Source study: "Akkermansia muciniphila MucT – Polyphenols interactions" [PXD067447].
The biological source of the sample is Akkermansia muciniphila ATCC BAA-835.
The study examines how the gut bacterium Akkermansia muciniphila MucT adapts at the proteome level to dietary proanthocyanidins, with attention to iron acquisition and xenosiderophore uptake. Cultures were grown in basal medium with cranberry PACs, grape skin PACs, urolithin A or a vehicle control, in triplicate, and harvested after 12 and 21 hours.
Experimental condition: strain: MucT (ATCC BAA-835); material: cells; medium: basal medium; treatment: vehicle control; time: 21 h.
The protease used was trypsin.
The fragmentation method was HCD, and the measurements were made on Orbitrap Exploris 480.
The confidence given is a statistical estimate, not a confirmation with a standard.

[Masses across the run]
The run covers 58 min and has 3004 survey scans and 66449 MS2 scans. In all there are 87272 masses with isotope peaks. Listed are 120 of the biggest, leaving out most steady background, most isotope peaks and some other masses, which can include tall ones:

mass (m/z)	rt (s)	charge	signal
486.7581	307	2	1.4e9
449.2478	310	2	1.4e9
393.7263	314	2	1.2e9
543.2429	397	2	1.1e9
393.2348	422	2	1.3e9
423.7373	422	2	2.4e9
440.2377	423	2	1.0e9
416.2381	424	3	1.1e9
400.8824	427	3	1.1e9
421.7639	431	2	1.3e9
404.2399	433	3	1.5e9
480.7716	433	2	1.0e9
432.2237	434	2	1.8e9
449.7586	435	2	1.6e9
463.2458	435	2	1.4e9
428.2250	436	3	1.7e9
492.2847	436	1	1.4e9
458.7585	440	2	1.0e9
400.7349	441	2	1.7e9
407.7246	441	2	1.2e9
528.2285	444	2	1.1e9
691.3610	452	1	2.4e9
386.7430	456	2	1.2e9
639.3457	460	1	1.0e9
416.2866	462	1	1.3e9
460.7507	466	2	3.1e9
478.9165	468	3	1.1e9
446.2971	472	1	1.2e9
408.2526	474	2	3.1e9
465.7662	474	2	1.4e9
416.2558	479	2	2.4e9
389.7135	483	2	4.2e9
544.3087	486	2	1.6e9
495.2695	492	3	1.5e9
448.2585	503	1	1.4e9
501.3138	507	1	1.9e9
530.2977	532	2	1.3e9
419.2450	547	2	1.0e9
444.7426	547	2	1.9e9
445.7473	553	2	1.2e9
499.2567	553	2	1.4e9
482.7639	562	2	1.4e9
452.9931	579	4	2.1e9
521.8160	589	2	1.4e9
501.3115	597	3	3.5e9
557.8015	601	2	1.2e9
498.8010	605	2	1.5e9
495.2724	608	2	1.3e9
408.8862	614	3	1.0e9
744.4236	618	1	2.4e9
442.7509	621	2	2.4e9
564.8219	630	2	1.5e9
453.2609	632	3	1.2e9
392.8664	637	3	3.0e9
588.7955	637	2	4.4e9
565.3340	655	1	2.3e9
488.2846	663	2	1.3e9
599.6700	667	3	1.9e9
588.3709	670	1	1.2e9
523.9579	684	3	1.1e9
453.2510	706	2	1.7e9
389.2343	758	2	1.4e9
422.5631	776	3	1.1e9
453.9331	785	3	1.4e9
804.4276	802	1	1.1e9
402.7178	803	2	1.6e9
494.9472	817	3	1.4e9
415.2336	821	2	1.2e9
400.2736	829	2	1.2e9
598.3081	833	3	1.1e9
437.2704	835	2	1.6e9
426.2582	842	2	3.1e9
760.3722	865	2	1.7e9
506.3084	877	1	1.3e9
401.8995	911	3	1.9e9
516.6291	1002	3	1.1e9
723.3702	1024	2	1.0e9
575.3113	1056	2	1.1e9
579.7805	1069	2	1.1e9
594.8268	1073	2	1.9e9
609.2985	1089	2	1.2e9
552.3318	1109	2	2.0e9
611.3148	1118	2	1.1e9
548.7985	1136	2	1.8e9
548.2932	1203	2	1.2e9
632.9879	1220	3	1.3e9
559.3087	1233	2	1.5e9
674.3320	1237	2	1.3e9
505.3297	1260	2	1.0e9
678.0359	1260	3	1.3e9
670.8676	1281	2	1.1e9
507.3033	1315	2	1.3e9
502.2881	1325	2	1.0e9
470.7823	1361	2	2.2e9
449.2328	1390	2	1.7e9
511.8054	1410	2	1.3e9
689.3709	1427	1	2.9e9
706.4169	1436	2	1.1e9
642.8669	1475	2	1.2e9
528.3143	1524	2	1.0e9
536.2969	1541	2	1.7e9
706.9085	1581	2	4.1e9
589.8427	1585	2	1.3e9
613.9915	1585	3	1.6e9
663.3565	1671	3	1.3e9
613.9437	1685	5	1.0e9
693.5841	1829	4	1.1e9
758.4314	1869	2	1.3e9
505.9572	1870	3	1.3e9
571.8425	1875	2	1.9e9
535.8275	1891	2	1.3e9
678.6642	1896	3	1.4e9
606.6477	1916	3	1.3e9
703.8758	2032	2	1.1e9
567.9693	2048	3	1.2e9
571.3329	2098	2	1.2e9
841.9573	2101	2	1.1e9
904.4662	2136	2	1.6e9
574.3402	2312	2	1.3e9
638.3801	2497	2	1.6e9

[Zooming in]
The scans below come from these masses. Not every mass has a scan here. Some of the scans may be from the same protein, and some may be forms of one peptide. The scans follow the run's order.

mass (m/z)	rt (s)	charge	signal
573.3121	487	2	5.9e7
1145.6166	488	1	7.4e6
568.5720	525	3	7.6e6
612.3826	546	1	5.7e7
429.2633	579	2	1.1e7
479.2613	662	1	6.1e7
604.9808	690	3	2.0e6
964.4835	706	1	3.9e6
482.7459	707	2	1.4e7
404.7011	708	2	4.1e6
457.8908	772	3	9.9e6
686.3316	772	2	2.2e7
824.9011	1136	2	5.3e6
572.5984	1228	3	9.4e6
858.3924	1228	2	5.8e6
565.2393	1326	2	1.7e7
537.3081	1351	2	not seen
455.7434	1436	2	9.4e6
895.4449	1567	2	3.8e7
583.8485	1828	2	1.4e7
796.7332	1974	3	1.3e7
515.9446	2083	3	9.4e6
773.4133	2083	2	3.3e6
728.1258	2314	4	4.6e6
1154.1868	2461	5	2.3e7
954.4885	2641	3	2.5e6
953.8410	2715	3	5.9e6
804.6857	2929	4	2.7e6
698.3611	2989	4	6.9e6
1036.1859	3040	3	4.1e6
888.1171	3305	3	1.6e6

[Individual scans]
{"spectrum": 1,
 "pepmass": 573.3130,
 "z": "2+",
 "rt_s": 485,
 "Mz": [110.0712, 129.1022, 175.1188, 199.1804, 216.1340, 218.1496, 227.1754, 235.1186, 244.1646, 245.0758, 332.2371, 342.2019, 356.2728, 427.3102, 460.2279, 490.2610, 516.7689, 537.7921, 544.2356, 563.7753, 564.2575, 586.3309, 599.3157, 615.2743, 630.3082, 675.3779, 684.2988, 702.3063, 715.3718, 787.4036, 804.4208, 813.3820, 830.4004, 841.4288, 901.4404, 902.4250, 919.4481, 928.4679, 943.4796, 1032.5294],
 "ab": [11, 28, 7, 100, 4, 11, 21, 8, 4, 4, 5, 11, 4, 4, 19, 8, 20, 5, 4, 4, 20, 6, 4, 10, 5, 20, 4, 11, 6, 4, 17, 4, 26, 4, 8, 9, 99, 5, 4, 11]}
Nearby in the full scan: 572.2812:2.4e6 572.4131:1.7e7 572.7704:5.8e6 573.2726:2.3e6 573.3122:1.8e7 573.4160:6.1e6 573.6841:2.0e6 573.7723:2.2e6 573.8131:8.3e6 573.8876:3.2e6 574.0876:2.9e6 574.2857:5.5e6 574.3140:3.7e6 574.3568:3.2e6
Peptide: LIDEGKNASKA (almost certain, 99%)
Fragment ions: 218.1496 y2 | 490.2610 y5 | 675.3779 y7 | 804.4208 y8 | 919.4481 y9 | 460.2279 y9++ | 1032.5294 y10 | 516.7689 y10++ | 227.1754 b2 | 342.2019 b3 | 928.4679 b9 | 901.4404 y9-H2O | 902.4250 y9-NH3 | 199.1804 a2 | 216.1340 internal SK | 245.0758 internal DE

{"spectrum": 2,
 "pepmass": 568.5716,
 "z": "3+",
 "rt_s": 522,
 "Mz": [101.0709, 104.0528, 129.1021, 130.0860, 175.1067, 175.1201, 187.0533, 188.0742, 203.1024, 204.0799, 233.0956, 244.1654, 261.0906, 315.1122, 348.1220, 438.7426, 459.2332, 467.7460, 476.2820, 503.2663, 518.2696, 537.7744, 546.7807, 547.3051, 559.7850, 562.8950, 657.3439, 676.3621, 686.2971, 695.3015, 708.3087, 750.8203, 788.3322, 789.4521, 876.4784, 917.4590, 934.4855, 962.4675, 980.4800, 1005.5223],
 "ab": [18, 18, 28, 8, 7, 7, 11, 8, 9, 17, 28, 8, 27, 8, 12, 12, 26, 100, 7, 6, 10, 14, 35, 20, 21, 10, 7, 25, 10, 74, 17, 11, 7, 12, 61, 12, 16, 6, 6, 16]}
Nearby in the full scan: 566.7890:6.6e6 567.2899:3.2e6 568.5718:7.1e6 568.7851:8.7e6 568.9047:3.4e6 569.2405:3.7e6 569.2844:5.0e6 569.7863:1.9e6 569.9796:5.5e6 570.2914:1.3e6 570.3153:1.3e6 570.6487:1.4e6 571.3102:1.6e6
Peptide: unidentified
Several fragments fit a peptide of similar m/z: MESLEASNKK (2+), giving 261.0906 b2 | 348.1220 b3 | 476.2820 y4 | 676.3621 y6 | 789.4521 y7 | 876.4784 y8 | 1005.5223 y9

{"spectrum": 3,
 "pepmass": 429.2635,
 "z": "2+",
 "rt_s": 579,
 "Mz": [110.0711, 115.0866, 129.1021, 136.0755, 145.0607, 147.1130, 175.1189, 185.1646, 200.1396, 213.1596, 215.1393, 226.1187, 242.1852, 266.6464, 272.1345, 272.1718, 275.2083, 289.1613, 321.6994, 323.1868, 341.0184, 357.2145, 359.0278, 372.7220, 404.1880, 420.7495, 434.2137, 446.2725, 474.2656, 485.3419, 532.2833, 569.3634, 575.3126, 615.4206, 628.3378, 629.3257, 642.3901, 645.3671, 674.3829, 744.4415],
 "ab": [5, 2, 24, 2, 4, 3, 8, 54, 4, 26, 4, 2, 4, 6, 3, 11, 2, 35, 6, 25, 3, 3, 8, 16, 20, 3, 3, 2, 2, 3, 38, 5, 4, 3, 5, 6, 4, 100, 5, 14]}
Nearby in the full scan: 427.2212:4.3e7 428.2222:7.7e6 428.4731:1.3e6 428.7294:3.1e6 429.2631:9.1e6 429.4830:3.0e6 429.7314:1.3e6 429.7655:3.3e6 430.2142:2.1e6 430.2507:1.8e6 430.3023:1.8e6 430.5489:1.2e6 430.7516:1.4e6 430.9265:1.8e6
Peptide: LVLKDNR (almost certain, 99%)
Fragment ions: 175.1189 y1 | 289.1613 y2 | 404.1880 y3 | 532.2833 y4 | 266.6464 y4++ | 645.3671 y5 | 323.1868 y5++ | 744.4415 y6 | 372.7220 y6++ | 213.1596 b2 | 569.3634 b5 | 272.1345 y2-NH3 | 628.3378 y5-NH3 | 185.1646 a2 | 420.7495 prec-NH3++ | 242.1852 internal LK | 357.2145 internal LKD

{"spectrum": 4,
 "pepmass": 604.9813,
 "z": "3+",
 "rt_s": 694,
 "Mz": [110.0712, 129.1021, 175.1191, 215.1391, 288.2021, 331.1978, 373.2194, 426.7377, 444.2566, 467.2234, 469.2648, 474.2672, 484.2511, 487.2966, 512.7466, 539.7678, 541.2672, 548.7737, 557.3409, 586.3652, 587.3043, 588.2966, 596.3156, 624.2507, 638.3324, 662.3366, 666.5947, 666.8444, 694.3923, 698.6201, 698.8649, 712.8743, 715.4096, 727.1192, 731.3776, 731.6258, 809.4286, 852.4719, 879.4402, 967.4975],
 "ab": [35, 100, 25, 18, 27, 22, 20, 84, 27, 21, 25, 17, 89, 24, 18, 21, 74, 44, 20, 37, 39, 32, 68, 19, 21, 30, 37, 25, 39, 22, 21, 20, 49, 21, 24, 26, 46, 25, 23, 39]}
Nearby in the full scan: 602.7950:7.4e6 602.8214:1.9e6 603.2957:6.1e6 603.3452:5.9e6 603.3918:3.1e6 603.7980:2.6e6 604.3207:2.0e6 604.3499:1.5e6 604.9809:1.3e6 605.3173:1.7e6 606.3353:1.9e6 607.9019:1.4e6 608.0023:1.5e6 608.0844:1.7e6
Peptide: MEKHTEVLQKDIGER (highly likely, 90%)
Fragment ions: 175.1191 y1 | 474.2672 y4 | 712.8743 y12++ | 548.7737 b9++ | 539.7678 b9-H2O++ | 110.0712 imm H

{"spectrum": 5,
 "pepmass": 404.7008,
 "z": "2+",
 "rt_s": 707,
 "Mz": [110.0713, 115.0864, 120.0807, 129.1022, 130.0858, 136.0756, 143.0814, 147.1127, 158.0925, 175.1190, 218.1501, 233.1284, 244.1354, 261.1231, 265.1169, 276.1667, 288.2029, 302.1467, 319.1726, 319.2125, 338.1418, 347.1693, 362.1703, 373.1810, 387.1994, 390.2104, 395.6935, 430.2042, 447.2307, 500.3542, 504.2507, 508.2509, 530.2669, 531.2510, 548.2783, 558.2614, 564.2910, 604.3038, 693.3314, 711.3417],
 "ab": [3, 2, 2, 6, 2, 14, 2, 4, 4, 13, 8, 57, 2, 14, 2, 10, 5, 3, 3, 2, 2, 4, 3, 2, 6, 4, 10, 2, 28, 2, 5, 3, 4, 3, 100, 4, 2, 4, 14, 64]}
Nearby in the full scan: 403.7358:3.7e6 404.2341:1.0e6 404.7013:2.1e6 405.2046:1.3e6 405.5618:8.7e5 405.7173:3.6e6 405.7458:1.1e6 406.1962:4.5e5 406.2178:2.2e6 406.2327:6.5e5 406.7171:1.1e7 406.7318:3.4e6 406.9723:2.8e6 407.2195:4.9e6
Peptide: PYTGAGSR (almost certain, 99%)
Fragment ions: 175.1190 y1 | 319.1726 y3 | 390.2104 y4 | 447.2307 y5 | 548.2783 y6 | 711.3417 y7 | 261.1231 b2 | 362.1703 b3 | 158.0925 y1-NH3 | 302.1467 y3-NH3 | 373.1810 y4-NH3 | 430.2042 y5-NH3 | 530.2669 y6-H2O | 531.2510 y6-NH3 | 693.3314 y7-H2O | 347.1693 y7-H2O++ | 233.1284 a2 | 395.6935 prec-H2O++ | 265.1169 internal YT | 136.0756 imm Y

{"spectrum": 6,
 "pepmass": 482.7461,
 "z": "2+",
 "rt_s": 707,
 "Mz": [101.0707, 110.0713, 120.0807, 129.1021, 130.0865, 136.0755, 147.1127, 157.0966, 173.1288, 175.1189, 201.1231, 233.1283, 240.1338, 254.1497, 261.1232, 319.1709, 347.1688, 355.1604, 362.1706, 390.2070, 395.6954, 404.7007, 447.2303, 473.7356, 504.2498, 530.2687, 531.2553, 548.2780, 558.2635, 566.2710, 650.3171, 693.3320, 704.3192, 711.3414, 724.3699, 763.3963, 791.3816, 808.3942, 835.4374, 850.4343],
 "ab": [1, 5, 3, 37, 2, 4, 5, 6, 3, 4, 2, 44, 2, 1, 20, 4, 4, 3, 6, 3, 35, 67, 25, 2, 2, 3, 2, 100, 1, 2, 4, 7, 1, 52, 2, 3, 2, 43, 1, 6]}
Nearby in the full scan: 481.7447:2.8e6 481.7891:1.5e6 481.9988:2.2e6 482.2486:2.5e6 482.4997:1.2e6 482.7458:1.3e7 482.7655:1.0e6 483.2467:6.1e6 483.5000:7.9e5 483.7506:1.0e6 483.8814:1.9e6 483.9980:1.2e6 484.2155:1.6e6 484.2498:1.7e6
Relative to scan 5, this peptide measures about 156.09 Da heavier. The two peak together, so the shorter may have broken off the longer in the ion source. Shared peaks include scan 5's y1, y3, y4, y5, y6 and y7.
Peptide: GVPYTGAGSR (almost certain, 99%)
Fragment ions: 175.1189 y1 | 319.1709 y3 | 390.2070 y4 | 447.2303 y5 | 548.2780 y6 | 711.3414 y7 | 808.3942 y8 | 404.7007 y8++ | 157.0966 b2 | 254.1497 b3 | 530.2687 y6-H2O | 531.2553 y6-NH3 | 693.3320 y7-H2O | 347.1688 y7-H2O++ | 395.6954 y8-H2O++ | 129.1021 a2 | 473.7356 prec-H2O++ | 233.1283 internal PY-CO | 261.1232 internal PY | 362.1706 internal PYT | 136.0755 imm Y

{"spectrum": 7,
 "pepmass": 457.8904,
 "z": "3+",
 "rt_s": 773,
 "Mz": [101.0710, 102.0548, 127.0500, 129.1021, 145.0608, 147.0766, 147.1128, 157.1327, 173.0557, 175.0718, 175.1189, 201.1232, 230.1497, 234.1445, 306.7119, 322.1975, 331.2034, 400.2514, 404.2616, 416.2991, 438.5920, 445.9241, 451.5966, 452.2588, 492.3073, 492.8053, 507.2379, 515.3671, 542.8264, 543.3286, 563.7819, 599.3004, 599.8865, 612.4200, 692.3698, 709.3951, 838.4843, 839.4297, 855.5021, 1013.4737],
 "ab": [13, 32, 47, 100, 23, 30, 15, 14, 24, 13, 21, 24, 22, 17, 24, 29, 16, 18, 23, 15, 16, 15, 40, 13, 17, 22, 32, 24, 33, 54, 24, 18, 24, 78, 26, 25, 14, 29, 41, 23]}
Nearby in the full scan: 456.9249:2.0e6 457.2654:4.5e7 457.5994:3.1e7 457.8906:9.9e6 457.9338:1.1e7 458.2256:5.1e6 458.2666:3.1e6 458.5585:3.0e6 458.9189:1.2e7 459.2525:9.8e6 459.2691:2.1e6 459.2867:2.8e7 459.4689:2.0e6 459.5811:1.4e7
Peptide: SSALC[Propionamide]FNKSESK (highly likely, 90%)
Fragment ions: 147.1128 y1 | 234.1445 y2 | 839.4297 y7 | 1013.4737 y8 | 507.2379 y8++ | 563.7819 y9++ | 599.3004 y10++ | 175.0718 b2 | 129.1021 y1-H2O | 147.0766 a2 | 102.0548 imm E

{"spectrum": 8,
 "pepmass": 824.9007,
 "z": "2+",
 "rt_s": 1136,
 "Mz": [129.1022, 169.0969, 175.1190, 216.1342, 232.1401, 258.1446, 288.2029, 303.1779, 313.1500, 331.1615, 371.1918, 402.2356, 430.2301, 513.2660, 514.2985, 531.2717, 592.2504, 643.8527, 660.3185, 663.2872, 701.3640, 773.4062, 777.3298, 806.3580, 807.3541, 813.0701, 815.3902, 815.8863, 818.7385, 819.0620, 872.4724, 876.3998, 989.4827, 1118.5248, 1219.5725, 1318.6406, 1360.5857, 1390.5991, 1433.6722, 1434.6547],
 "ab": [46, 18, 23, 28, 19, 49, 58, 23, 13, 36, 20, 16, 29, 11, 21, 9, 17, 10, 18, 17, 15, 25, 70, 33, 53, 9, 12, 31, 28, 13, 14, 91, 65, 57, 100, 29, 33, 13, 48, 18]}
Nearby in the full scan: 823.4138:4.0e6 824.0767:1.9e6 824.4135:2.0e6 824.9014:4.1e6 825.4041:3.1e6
Peptide: unknown

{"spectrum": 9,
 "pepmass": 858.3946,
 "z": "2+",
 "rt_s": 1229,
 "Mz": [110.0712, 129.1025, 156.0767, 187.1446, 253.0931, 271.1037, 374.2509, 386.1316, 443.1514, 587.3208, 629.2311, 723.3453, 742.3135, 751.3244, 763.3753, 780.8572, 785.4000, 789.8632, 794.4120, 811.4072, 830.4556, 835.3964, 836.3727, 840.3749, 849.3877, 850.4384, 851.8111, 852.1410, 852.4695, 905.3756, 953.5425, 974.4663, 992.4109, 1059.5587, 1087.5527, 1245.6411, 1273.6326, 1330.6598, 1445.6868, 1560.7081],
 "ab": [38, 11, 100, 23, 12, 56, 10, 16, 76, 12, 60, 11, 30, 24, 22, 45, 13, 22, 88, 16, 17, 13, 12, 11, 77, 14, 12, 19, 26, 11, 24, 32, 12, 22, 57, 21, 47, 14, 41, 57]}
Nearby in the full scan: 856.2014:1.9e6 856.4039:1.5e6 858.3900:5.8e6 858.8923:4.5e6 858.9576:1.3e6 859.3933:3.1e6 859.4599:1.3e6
Peptide: TISERHSYLWGDDH (almost certain, 99%)
Fragment ions: 156.0767 y1 | 271.1037 y2 | 386.1316 y3 | 443.1514 y4 | 629.2311 y5 | 742.3135 y6 | 905.3756 y7 | 992.4109 y8 | 751.3244 y12++ | 587.3208 b5 | 811.4072 b7 | 974.4663 b8 | 1087.5527 b9 | 1273.6326 b10 | 1330.6598 b11 | 1445.6868 b12 | 723.3453 b12++ | 1560.7081 b13 | 780.8572 b13++ | 253.0931 y2-H2O | 187.1446 a2 | 1059.5587 a9 | 1245.6411 a10 | 849.3877 prec-H2O++ | 110.0712 imm H

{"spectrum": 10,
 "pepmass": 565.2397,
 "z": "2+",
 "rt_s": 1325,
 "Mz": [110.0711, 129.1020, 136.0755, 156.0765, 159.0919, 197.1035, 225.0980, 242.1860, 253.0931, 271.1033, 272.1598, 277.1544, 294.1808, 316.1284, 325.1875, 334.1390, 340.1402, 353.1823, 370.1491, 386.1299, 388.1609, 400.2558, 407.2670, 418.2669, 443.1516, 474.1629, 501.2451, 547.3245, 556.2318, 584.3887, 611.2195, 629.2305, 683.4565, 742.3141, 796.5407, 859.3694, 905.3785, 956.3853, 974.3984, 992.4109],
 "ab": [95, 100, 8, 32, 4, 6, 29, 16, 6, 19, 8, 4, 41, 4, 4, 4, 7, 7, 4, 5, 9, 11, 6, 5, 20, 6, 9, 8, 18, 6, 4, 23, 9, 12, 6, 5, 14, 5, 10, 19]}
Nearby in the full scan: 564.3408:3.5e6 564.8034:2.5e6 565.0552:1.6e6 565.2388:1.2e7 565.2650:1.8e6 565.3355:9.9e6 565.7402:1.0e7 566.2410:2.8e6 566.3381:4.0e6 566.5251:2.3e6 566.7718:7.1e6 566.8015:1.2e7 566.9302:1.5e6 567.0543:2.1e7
Against scan 9, this peptide measures about 586.31 Da lighter. Shared peaks include that scan's y1, y2, y3, y4, y5, y6, y7 and y8. Shifted by that mass: scan 9's b7 to 225.0980 (b2 here), b8 to 388.1609 (b3 here), b9 to 501.2451 (b4 here), b12 to 859.3694 (b7 here), b13 to 974.3984 (b8 here).
Peptide: HSYLWGDDH (almost certain, 99%)
Fragment ions: 156.0765 y1 | 271.1033 y2 | 386.1299 y3 | 443.1516 y4 | 629.2305 y5 | 742.3141 y6 | 905.3785 y7 | 992.4109 y8 | 225.0980 b2 | 388.1609 b3 | 501.2451 b4 | 859.3694 b7 | 974.3984 b8 | 253.0931 y2-H2O | 611.2195 y5-H2O | 370.1491 b3-H2O | 956.3853 b8-H2O | 197.1035 a2 | 556.2318 prec-H2O++ | 277.1544 internal YL | 474.1629 internal WGDD | 110.0711 imm H | 136.0755 imm Y | 159.0919 imm W

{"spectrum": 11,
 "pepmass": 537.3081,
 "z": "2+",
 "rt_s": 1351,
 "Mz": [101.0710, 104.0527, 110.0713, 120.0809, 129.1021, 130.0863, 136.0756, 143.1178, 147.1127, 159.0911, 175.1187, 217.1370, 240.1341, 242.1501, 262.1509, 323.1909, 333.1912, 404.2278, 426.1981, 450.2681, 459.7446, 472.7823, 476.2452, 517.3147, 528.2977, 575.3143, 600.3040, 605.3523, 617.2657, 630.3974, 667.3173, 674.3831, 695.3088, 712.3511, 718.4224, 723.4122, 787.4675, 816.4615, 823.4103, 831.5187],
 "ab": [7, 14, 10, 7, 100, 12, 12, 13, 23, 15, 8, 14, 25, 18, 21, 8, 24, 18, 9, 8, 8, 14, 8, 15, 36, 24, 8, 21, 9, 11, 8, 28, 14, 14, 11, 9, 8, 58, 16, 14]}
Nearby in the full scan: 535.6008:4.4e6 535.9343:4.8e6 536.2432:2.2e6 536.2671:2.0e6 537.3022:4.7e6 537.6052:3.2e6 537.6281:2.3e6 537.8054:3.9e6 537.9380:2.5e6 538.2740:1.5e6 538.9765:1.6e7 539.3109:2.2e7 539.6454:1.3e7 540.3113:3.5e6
Peptide: EKGEILAWK (highly likely, 90%)
Fragment ions: 147.1127 y1 | 333.1912 y2 | 404.2278 y3 | 517.3147 y4 | 630.3974 y5 | 816.4615 y7 | 472.7823 y8++ | 129.1021 y1-H2O | 130.0863 y1-NH3 | 240.1341 b2-H2O | 426.1981 b4-H2O | 528.2977 prec-H2O++ | 159.0911 imm W

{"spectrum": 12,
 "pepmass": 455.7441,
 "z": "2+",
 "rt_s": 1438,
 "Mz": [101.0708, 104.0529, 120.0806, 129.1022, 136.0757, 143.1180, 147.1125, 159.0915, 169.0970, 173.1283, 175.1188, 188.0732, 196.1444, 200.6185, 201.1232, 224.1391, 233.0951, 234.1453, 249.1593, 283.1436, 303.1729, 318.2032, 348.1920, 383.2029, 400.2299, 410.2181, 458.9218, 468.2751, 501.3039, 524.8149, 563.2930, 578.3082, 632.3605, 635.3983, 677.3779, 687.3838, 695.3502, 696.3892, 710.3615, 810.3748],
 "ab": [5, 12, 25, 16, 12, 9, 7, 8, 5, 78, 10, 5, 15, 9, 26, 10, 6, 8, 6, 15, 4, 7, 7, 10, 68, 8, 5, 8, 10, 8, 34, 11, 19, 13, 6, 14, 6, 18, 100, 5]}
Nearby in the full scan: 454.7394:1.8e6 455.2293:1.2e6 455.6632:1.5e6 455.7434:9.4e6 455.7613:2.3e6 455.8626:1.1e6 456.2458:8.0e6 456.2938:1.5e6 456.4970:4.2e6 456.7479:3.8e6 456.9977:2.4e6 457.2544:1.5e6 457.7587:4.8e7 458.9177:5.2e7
Peptide: SIFYPAGR (almost certain, 99%)
Fragment ions: 175.1188 y1 | 400.2299 y4 | 200.6185 y4++ | 563.2930 y5 | 710.3615 y6 | 201.1232 b2 | 348.1920 b3 | 383.2029 y4-NH3 | 173.1283 a2 | 169.0970 internal PA | 120.0806 imm F | 136.0757 imm Y

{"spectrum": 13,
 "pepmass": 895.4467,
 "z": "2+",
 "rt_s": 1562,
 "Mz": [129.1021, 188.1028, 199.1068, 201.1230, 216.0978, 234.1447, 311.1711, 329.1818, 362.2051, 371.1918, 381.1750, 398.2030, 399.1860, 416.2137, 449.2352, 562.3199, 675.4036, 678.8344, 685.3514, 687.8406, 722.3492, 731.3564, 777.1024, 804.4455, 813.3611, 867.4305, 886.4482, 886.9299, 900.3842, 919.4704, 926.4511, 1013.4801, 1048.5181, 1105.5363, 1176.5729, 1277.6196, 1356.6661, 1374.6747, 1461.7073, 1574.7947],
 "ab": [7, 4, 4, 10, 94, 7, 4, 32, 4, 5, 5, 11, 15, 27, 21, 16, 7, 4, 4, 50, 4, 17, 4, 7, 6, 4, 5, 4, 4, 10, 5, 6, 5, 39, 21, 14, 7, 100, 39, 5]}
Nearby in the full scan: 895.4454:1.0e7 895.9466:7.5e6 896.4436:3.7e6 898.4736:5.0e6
Peptide: TNISPTAGEDEILSQSK (almost certain, 99%)
Fragment ions: 234.1447 y2 | 362.2051 y3 | 449.2352 y4 | 562.3199 y5 | 675.4036 y6 | 804.4455 y7 | 919.4704 y8 | 1048.5181 y9 | 1105.5363 y10 | 1176.5729 y11 | 1277.6196 y12 | 1374.6747 y13 | 687.8406 y13++ | 1461.7073 y14 | 731.3564 y14++ | 1574.7947 y15 | 216.0978 b2 | 329.1818 b3 | 416.2137 b4 | 685.3514 b7 | 129.1021 y1-H2O | 1356.6661 y13-H2O | 678.8344 y13-H2O++ | 722.3492 y14-H2O++ | 311.1711 b3-H2O | 398.2030 b4-H2O | 399.1860 b4-NH3 | 188.1028 a2 | 886.9299 prec-NH3++ | 199.1068 internal PT | 201.1230 internal IS

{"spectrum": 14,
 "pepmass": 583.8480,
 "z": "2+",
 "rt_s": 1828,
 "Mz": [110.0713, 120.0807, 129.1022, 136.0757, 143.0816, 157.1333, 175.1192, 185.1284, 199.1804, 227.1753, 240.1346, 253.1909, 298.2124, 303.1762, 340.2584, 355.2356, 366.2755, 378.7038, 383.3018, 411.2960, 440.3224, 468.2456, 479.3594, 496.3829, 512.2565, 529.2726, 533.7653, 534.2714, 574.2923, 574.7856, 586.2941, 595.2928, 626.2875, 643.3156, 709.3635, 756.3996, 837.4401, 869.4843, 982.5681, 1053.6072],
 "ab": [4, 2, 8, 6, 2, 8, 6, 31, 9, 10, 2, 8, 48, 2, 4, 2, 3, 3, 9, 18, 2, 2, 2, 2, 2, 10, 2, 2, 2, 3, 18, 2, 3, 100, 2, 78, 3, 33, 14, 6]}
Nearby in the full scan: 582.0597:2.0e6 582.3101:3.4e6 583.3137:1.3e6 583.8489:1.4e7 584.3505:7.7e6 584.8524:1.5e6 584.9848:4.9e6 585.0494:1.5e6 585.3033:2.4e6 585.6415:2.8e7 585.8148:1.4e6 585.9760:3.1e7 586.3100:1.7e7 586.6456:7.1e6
Peptide: IALLLGGPGAER (almost certain, 99%)
Fragment ions: 175.1192 y1 | 529.2726 y5 | 586.2941 y6 | 643.3156 y7 | 756.3996 y8 | 378.7038 y8++ | 869.4843 y9 | 982.5681 y10 | 1053.6072 y11 | 185.1284 b2 | 298.2124 b3 | 411.2960 b4 | 626.2875 y7-NH3 | 157.1333 a2 | 383.3018 a4 | 199.1804 internal LL-CO | 227.1753 internal LL | 340.2584 internal LLL

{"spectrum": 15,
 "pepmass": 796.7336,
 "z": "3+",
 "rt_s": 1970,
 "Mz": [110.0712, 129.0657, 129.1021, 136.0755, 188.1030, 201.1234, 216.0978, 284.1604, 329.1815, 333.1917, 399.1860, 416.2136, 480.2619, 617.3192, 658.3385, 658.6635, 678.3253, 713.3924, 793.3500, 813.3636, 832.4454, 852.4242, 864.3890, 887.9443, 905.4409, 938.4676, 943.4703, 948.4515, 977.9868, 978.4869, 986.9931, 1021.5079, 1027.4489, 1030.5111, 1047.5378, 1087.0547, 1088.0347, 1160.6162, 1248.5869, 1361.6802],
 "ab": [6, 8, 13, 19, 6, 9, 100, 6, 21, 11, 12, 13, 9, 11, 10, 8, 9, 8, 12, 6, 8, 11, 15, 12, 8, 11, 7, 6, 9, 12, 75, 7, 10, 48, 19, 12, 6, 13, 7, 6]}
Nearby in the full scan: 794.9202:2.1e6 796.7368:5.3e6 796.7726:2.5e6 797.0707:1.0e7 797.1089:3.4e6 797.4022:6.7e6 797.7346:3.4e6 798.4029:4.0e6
Against scan 13, the neutral mass is about 598.30 Da heavier. Shared peaks include scan 13's b2, b3 and b4. Shifted by that mass, divided by the ion's charge: that scan's y2 to 832.4454 (y6 here), y4 to 1047.5378 (y8 here), y5 to 1160.6162 (y9 here), y13++ to 986.9931 (y17++ here), y14++ to 1030.5111 (y18++ here).
Peptide: TNISPTAGEDEILSQSKHFWK (almost certain, 99%)
Fragment ions: 333.1917 y2 | 480.2619 y3 | 617.3192 y4 | 832.4454 y6 | 1047.5378 y8 | 1160.6162 y9 | 852.4242 y14++ | 887.9443 y15++ | 938.4676 y16++ | 986.9931 y17++ | 1030.5111 y18++ | 1087.0547 y19++ | 216.0978 b2 | 329.1815 b3 | 416.2136 b4 | 129.1021 y1-H2O | 943.4703 y7-NH3 | 977.9868 y17-H2O++ | 978.4869 y17-NH3++ | 1021.5079 y18-H2O++ | 399.1860 b4-NH3 | 188.1030 a2 | 129.0657 internal AG | 201.1234 internal IS | 110.0712 imm H

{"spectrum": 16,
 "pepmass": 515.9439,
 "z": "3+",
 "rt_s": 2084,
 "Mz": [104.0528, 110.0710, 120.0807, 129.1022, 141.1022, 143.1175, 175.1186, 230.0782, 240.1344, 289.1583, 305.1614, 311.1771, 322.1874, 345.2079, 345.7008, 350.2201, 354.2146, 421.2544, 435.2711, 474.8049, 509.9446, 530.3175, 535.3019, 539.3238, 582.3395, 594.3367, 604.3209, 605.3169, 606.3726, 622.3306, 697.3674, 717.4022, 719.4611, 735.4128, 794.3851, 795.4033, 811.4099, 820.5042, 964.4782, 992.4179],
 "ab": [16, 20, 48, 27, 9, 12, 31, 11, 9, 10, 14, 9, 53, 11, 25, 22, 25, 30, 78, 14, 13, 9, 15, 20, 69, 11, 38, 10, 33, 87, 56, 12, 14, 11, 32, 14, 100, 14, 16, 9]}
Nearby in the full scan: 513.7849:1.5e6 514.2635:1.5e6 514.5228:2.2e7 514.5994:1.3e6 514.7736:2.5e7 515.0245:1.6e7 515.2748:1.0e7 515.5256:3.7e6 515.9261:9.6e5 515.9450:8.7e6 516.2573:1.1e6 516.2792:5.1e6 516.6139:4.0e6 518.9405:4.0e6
Peptide: VLHANSLNDFLFR (almost certain, 99%)
Fragment ions: 175.1186 y1 | 322.1874 y2 | 435.2711 y3 | 582.3395 y4 | 697.3674 y5 | 811.4099 y6 | 350.2201 b3 | 421.2544 b4 | 535.3019 b5 | 622.3306 b6 | 735.4128 b7 | 964.4782 b9 | 305.1614 y2-NH3 | 794.3851 y6-NH3 | 604.3209 b6-H2O | 717.4022 b7-H2O | 594.3367 a6 | 509.9446 prec-H2O+++ | 230.0782 internal ND | 110.0710 imm H | 120.0807 imm F

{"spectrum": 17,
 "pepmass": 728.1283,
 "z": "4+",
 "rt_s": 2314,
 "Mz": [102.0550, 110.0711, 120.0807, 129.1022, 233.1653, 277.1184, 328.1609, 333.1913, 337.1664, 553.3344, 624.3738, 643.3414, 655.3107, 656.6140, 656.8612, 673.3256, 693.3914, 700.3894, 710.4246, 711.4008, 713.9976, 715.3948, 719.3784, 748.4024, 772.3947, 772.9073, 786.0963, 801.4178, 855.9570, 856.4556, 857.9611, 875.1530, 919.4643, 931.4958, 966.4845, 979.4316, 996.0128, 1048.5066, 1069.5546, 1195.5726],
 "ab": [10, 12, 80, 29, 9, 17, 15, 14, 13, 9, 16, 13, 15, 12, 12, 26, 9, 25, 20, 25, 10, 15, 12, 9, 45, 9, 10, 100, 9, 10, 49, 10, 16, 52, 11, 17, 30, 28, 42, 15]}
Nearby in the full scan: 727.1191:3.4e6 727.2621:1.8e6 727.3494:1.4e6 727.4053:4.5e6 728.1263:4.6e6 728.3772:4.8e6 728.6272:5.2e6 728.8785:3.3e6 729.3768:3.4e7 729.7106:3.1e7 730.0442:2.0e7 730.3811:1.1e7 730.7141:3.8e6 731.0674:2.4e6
Peptide: KGGTQNSVFEFIGDEAREKGEILAWK (highly likely, 90%)
Fragment ions: 333.1913 y2 | 715.3948 y12++ | 772.9073 y13++ | 801.4178 y14++ | 857.9611 y15++ | 931.4958 y16++ | 996.0128 y17++ | 1069.5546 y18++ | 673.3256 b7 | 337.1664 b7++ | 772.3947 b8 | 919.4643 b9 | 1048.5066 b10 | 1195.5726 b11 | 129.1022 y1-H2O | 655.3107 b7-H2O | 328.1609 b7-H2O++ | 277.1184 internal FE | 102.0550 imm E | 120.0807 imm F

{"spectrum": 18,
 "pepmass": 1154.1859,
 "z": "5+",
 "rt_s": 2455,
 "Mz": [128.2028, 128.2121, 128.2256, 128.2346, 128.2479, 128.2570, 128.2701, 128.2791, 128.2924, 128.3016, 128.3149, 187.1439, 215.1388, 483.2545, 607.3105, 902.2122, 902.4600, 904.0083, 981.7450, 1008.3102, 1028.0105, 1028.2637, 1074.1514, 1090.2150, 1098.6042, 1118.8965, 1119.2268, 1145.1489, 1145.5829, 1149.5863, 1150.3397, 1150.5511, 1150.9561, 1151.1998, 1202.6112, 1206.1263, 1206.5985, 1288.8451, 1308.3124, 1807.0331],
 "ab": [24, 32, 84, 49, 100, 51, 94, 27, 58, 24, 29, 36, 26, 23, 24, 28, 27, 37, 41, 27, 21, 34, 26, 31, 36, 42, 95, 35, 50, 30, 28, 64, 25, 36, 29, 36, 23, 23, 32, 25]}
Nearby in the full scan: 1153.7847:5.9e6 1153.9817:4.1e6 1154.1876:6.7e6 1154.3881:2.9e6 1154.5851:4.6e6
Peptide: no confident match

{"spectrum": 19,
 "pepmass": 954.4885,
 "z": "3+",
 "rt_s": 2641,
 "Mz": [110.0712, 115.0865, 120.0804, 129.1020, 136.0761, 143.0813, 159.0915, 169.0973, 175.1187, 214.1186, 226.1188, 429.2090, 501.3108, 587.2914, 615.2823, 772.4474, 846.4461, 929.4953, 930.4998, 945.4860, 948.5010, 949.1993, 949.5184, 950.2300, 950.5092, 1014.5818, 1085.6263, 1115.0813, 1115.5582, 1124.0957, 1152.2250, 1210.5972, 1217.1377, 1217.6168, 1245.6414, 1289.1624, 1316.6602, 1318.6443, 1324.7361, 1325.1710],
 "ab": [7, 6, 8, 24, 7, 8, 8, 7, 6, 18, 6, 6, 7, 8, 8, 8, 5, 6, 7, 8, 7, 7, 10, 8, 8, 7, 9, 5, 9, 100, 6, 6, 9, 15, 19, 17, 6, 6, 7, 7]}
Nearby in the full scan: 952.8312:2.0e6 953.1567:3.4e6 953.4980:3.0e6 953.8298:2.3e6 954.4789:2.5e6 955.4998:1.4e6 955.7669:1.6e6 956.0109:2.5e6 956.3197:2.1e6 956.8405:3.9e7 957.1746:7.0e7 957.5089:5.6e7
Peptide: AAAASGWPYEDLC[Propionamide]EKIAELSLATPRK (less likely, 35%)
Fragment ions: 501.3108 y4 | 1014.5818 y9 | 1085.6263 y10 | 929.4953 y16++ | 1124.0957 y19++ | 1217.1377 y20++ | 1245.6414 y21++ | 1289.1624 y22++ | 143.0813 b2 | 214.1186 b3 | 429.2090 b6 | 615.2823 b7 | 129.1020 y1-H2O | 1115.0813 y19-H2O++ | 1115.5582 y19-NH3++ | 115.0865 a2 | 587.2914 a7 | 948.5010 prec-H2O+++ | 136.0761 imm Y | 159.0915 imm W

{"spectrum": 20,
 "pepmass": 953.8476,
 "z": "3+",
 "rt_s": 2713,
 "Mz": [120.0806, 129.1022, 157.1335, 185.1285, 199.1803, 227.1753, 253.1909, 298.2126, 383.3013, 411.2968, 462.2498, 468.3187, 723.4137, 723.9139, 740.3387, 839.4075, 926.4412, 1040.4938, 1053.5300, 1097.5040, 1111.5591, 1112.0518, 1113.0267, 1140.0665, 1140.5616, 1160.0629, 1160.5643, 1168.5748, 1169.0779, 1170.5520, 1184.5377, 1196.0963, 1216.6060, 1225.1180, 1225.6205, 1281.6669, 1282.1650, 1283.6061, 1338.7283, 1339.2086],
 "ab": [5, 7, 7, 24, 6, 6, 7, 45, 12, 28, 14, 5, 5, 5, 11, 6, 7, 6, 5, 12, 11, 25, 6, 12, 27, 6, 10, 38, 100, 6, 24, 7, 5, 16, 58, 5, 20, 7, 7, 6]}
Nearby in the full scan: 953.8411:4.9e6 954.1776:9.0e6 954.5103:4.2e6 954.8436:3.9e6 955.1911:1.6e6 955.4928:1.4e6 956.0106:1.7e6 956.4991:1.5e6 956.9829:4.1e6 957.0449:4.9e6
Compared with scan 14, this peptide measures about 1692.84 Da heavier. Shared peaks include that scan's b2, b3 and b4. Moved by the same mass, divided by the ion's charge: scan 14's y8++ to 1225.1180 (y24++ here).
Peptide: IALLLGGPGAEREVSLVSGNSVYDALCR (highly likely, 90%)
Fragment ions: 462.2498 y4 | 740.3387 y6 | 839.4075 y7 | 926.4412 y8 | 1040.4938 y9 | 1097.5040 y10 | 1184.5377 y11 | 1283.6061 y12 | 1111.5591 y21++ | 1140.0665 y22++ | 1168.5748 y23++ | 1225.1180 y24++ | 1281.6669 y25++ | 185.1285 b2 | 298.2126 b3 | 411.2968 b4 | 1160.0629 y23-NH3++ | 1216.6060 y24-NH3++ | 723.4137 b15-H2O++ | 157.1335 a2 | 383.3013 a4 | 199.1803 internal LL-CO | 227.1753 internal LL | 723.9139 b15-H2O++ 13C | 1112.0518 y21++ 13C | 1140.5616 y22++ 13C | 1160.5643 y23-NH3++ 13C | 1169.0779 y23++ 13C

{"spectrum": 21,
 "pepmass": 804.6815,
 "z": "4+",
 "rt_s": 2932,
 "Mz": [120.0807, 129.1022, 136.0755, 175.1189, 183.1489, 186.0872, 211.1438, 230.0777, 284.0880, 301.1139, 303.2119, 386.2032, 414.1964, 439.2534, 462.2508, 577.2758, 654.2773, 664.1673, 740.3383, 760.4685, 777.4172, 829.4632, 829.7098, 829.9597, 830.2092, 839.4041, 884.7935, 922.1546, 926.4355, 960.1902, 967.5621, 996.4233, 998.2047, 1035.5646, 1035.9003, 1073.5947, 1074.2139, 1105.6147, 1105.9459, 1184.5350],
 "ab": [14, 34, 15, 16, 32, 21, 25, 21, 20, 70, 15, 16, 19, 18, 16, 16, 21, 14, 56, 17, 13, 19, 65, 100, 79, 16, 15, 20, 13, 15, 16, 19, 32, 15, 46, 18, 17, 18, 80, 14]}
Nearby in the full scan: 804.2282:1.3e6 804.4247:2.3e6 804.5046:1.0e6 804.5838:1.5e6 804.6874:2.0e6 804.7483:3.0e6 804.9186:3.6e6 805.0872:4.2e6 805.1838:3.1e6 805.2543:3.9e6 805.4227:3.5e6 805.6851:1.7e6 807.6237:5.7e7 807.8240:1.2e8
Relative to scan 20, the neutral mass is about 356.18 Da heavier. Shared peaks include that scan's y4, y6, y7, y8 and y11.
Peptide: DLKIALLLGGPGAEREVSLVSGNSVYDALCR (about even, 60%)
Fragment ions: 175.1189 y1 | 462.2508 y4 | 577.2758 y5 | 740.3383 y6 | 839.4041 y7 | 926.4355 y8 | 1184.5350 y11 | 136.0755 imm Y

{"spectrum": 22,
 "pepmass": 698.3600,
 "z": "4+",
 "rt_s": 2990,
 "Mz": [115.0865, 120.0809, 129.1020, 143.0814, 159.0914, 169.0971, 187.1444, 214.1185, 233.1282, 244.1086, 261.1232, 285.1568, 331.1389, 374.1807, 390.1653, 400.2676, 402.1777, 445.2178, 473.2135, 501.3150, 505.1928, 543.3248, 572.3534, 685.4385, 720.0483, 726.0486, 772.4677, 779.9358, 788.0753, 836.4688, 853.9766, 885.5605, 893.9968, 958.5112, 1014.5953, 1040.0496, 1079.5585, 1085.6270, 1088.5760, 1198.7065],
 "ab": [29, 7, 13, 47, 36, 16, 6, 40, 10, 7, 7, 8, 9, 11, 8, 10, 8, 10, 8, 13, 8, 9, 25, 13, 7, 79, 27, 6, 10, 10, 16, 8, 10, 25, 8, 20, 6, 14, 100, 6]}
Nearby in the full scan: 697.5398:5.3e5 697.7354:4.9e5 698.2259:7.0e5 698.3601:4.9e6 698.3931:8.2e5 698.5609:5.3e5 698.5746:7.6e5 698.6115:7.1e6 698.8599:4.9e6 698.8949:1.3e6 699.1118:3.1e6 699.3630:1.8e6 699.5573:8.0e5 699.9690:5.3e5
Peptide: AAAASGWPYEDLCEKIAELSLATPRK (almost certain, 99%)
Fragment ions: 400.2676 y3 | 501.3150 y4 | 572.3534 y5 | 685.4385 y6 | 772.4677 y7 | 885.5605 y8 | 1014.5953 y9 | 1085.6270 y10 | 543.3248 y10++ | 1198.7065 y11 | 779.9358 y14++ | 836.4688 y15++ | 893.9968 y16++ | 958.5112 y17++ | 1040.0496 y18++ | 1088.5760 y19++ | 726.0486 y19+++ | 788.0753 y20+++ | 143.0814 b2 | 214.1185 b3 | 285.1568 b4 | 129.1020 y1-H2O | 1079.5585 y19-H2O++ | 115.0865 a2 | 233.1282 internal PY-CO | 244.1086 internal GW | 261.1232 internal PY | 331.1389 internal SGW | 390.1653 internal PYE | 402.1777 internal ASGW | 505.1928 internal PYED | 159.0914 imm W

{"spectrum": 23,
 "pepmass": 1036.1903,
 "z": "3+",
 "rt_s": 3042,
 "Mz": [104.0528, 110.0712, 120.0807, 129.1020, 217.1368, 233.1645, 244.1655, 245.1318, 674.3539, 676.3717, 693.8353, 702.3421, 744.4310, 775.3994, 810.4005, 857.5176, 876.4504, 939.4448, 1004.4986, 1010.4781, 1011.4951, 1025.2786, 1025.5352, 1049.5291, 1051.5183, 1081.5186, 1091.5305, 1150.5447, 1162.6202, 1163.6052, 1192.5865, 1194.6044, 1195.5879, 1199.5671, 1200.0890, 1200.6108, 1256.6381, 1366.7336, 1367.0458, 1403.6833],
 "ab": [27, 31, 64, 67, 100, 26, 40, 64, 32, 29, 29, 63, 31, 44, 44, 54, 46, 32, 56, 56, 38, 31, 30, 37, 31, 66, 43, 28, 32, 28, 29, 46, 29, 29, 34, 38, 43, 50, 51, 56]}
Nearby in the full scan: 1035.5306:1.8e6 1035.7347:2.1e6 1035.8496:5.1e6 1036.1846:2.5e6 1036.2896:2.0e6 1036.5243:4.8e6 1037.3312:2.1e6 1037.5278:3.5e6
Peptide: no reliable match

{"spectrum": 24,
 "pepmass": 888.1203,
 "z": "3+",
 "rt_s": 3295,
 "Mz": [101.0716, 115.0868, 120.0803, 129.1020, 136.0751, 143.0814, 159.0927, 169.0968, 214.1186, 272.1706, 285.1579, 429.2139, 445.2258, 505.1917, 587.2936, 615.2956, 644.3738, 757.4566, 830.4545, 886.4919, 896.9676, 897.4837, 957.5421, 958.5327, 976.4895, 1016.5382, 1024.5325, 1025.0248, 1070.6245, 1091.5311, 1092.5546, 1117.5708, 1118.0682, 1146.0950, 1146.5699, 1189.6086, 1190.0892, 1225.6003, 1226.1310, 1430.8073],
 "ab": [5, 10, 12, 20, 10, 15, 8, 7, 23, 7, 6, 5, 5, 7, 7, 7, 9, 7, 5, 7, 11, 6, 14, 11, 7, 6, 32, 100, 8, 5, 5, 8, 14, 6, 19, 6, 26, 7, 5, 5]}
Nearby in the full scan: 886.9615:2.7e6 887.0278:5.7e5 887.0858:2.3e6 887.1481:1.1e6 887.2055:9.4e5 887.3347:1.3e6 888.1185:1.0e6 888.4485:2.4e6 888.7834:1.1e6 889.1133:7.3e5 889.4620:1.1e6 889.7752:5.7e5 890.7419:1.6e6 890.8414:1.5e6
Compared with scan 22, the neutral mass is about 128.07 Da lighter. Shared peaks include that scan's b2, b3 and b4. Shifted by that mass, divided by the ion's charge: that scan's y10 to 957.5421 (y9 here), y11 to 1070.6245 (y10 here), y19++ to 1024.5325 (y18++ here).
Peptide: AAAASGWPYEDLCEKIAELSLATPR (highly likely, 90%)
Fragment ions: 272.1706 y2 | 644.3738 y6 | 757.4566 y7 | 886.4919 y8 | 957.5421 y9 | 1070.6245 y10 | 1024.5325 y18++ | 1117.5708 y19++ | 1146.0950 y20++ | 1189.6086 y21++ | 143.0814 b2 | 214.1186 b3 | 285.1579 b4 | 429.2139 b6 | 615.2956 b7 | 115.0868 a2 | 587.2936 a7 | 136.0751 imm Y | 159.0927 imm W | 1118.0682 y19++ 13C

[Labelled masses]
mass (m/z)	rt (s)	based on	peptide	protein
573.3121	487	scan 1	LIDEGKNASKA	Type II toxin-antitoxin system RelE/ParE family toxin (B2UNI8)
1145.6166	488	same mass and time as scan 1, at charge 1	LIDEGKNASKA	Type II toxin-antitoxin system RelE/ParE family toxin (B2UNI8)
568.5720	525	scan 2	unknown	-
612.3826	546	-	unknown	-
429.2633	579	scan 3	LVLKDNR	Uncharacterized protein (B2UQ44)
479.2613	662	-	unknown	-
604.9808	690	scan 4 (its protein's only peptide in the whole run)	MEKHTEVLQKDIGER	Peptidase M28 domain-containing protein (B2UL77) (rests on one peptide)
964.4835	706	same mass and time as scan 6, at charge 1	GVPYTGAGSR	ddl
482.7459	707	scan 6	GVPYTGAGSR	ddl
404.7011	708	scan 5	PYTGAGSR	ddl
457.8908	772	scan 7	SSALC[Propionamide]FNKSESK	ddl
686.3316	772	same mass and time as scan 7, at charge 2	SSALC[Propionamide]FNKSESK	ddl
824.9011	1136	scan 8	unknown	-
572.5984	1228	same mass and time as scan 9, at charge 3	TISERHSYLWGDDH	Uncharacterized protein (B2UQ44)
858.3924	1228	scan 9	TISERHSYLWGDDH	Uncharacterized protein (B2UQ44)
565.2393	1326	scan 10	HSYLWGDDH	Uncharacterized protein (B2UQ44)
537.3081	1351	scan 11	EKGEILAWK	Uncharacterized protein (B2UQ44)
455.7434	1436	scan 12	SIFYPAGR	Uncharacterized protein (B2UQ44)
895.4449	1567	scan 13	TNISPTAGEDEILSQSK	Type II toxin-antitoxin system RelE/ParE family toxin (B2UNI8)
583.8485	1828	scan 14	IALLLGGPGAER	ddl
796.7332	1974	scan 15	TNISPTAGEDEILSQSKHFWK	Type II toxin-antitoxin system RelE/ParE family toxin (B2UNI8)
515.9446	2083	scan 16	VLHANSLNDFLFR	Type II toxin-antitoxin system RelE/ParE family toxin (B2UNI8)
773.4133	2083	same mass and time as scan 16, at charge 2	VLHANSLNDFLFR	Type II toxin-antitoxin system RelE/ParE family toxin (B2UNI8)
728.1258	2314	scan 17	KGGTQNSVFEFIGDEAREKGEILAWK	Uncharacterized protein (B2UQ44)
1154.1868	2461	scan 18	unknown	-
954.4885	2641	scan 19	AAAASGWPYEDLC[Propionamide]EKIAELSLATPRK (only a guess)	ddl, if the peptide is right
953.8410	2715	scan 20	IALLLGGPGAEREVSLVSGNSVYDALCR	ddl
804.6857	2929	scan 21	DLKIALLLGGPGAEREVSLVSGNSVYDALCR (uncertain)	ddl, if the peptide is right
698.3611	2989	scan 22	AAAASGWPYEDLCEKIAELSLATPRK	ddl
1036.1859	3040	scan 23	unknown	-
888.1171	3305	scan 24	AAAASGWPYEDLCEKIAELSLATPR	ddl

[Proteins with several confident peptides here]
- Scans 1, 13, 15 and 16: 4 peptides of Type II toxin-antitoxin system RelE/ParE family toxin (Amuc_0462, B2UNI8). These scans cover residues 78-122 of its 122 residues.
- Scans 3, 9, 10, 11, 12 and 17: 6 peptides of Uncharacterized protein (Amuc_0743, B2UQ44). These scans cover residues 121-161 and 164-177 of its 177 residues.
- Scans 5, 6, 7, 14, 20, 22 and 24: 7 peptides of D-alanine--D-alanine ligase (ddl, B2UPW3). These scans cover residues 10-37, 84-105 and 286-311 of its 311 residues. Scans 19 and 21 may belong here too.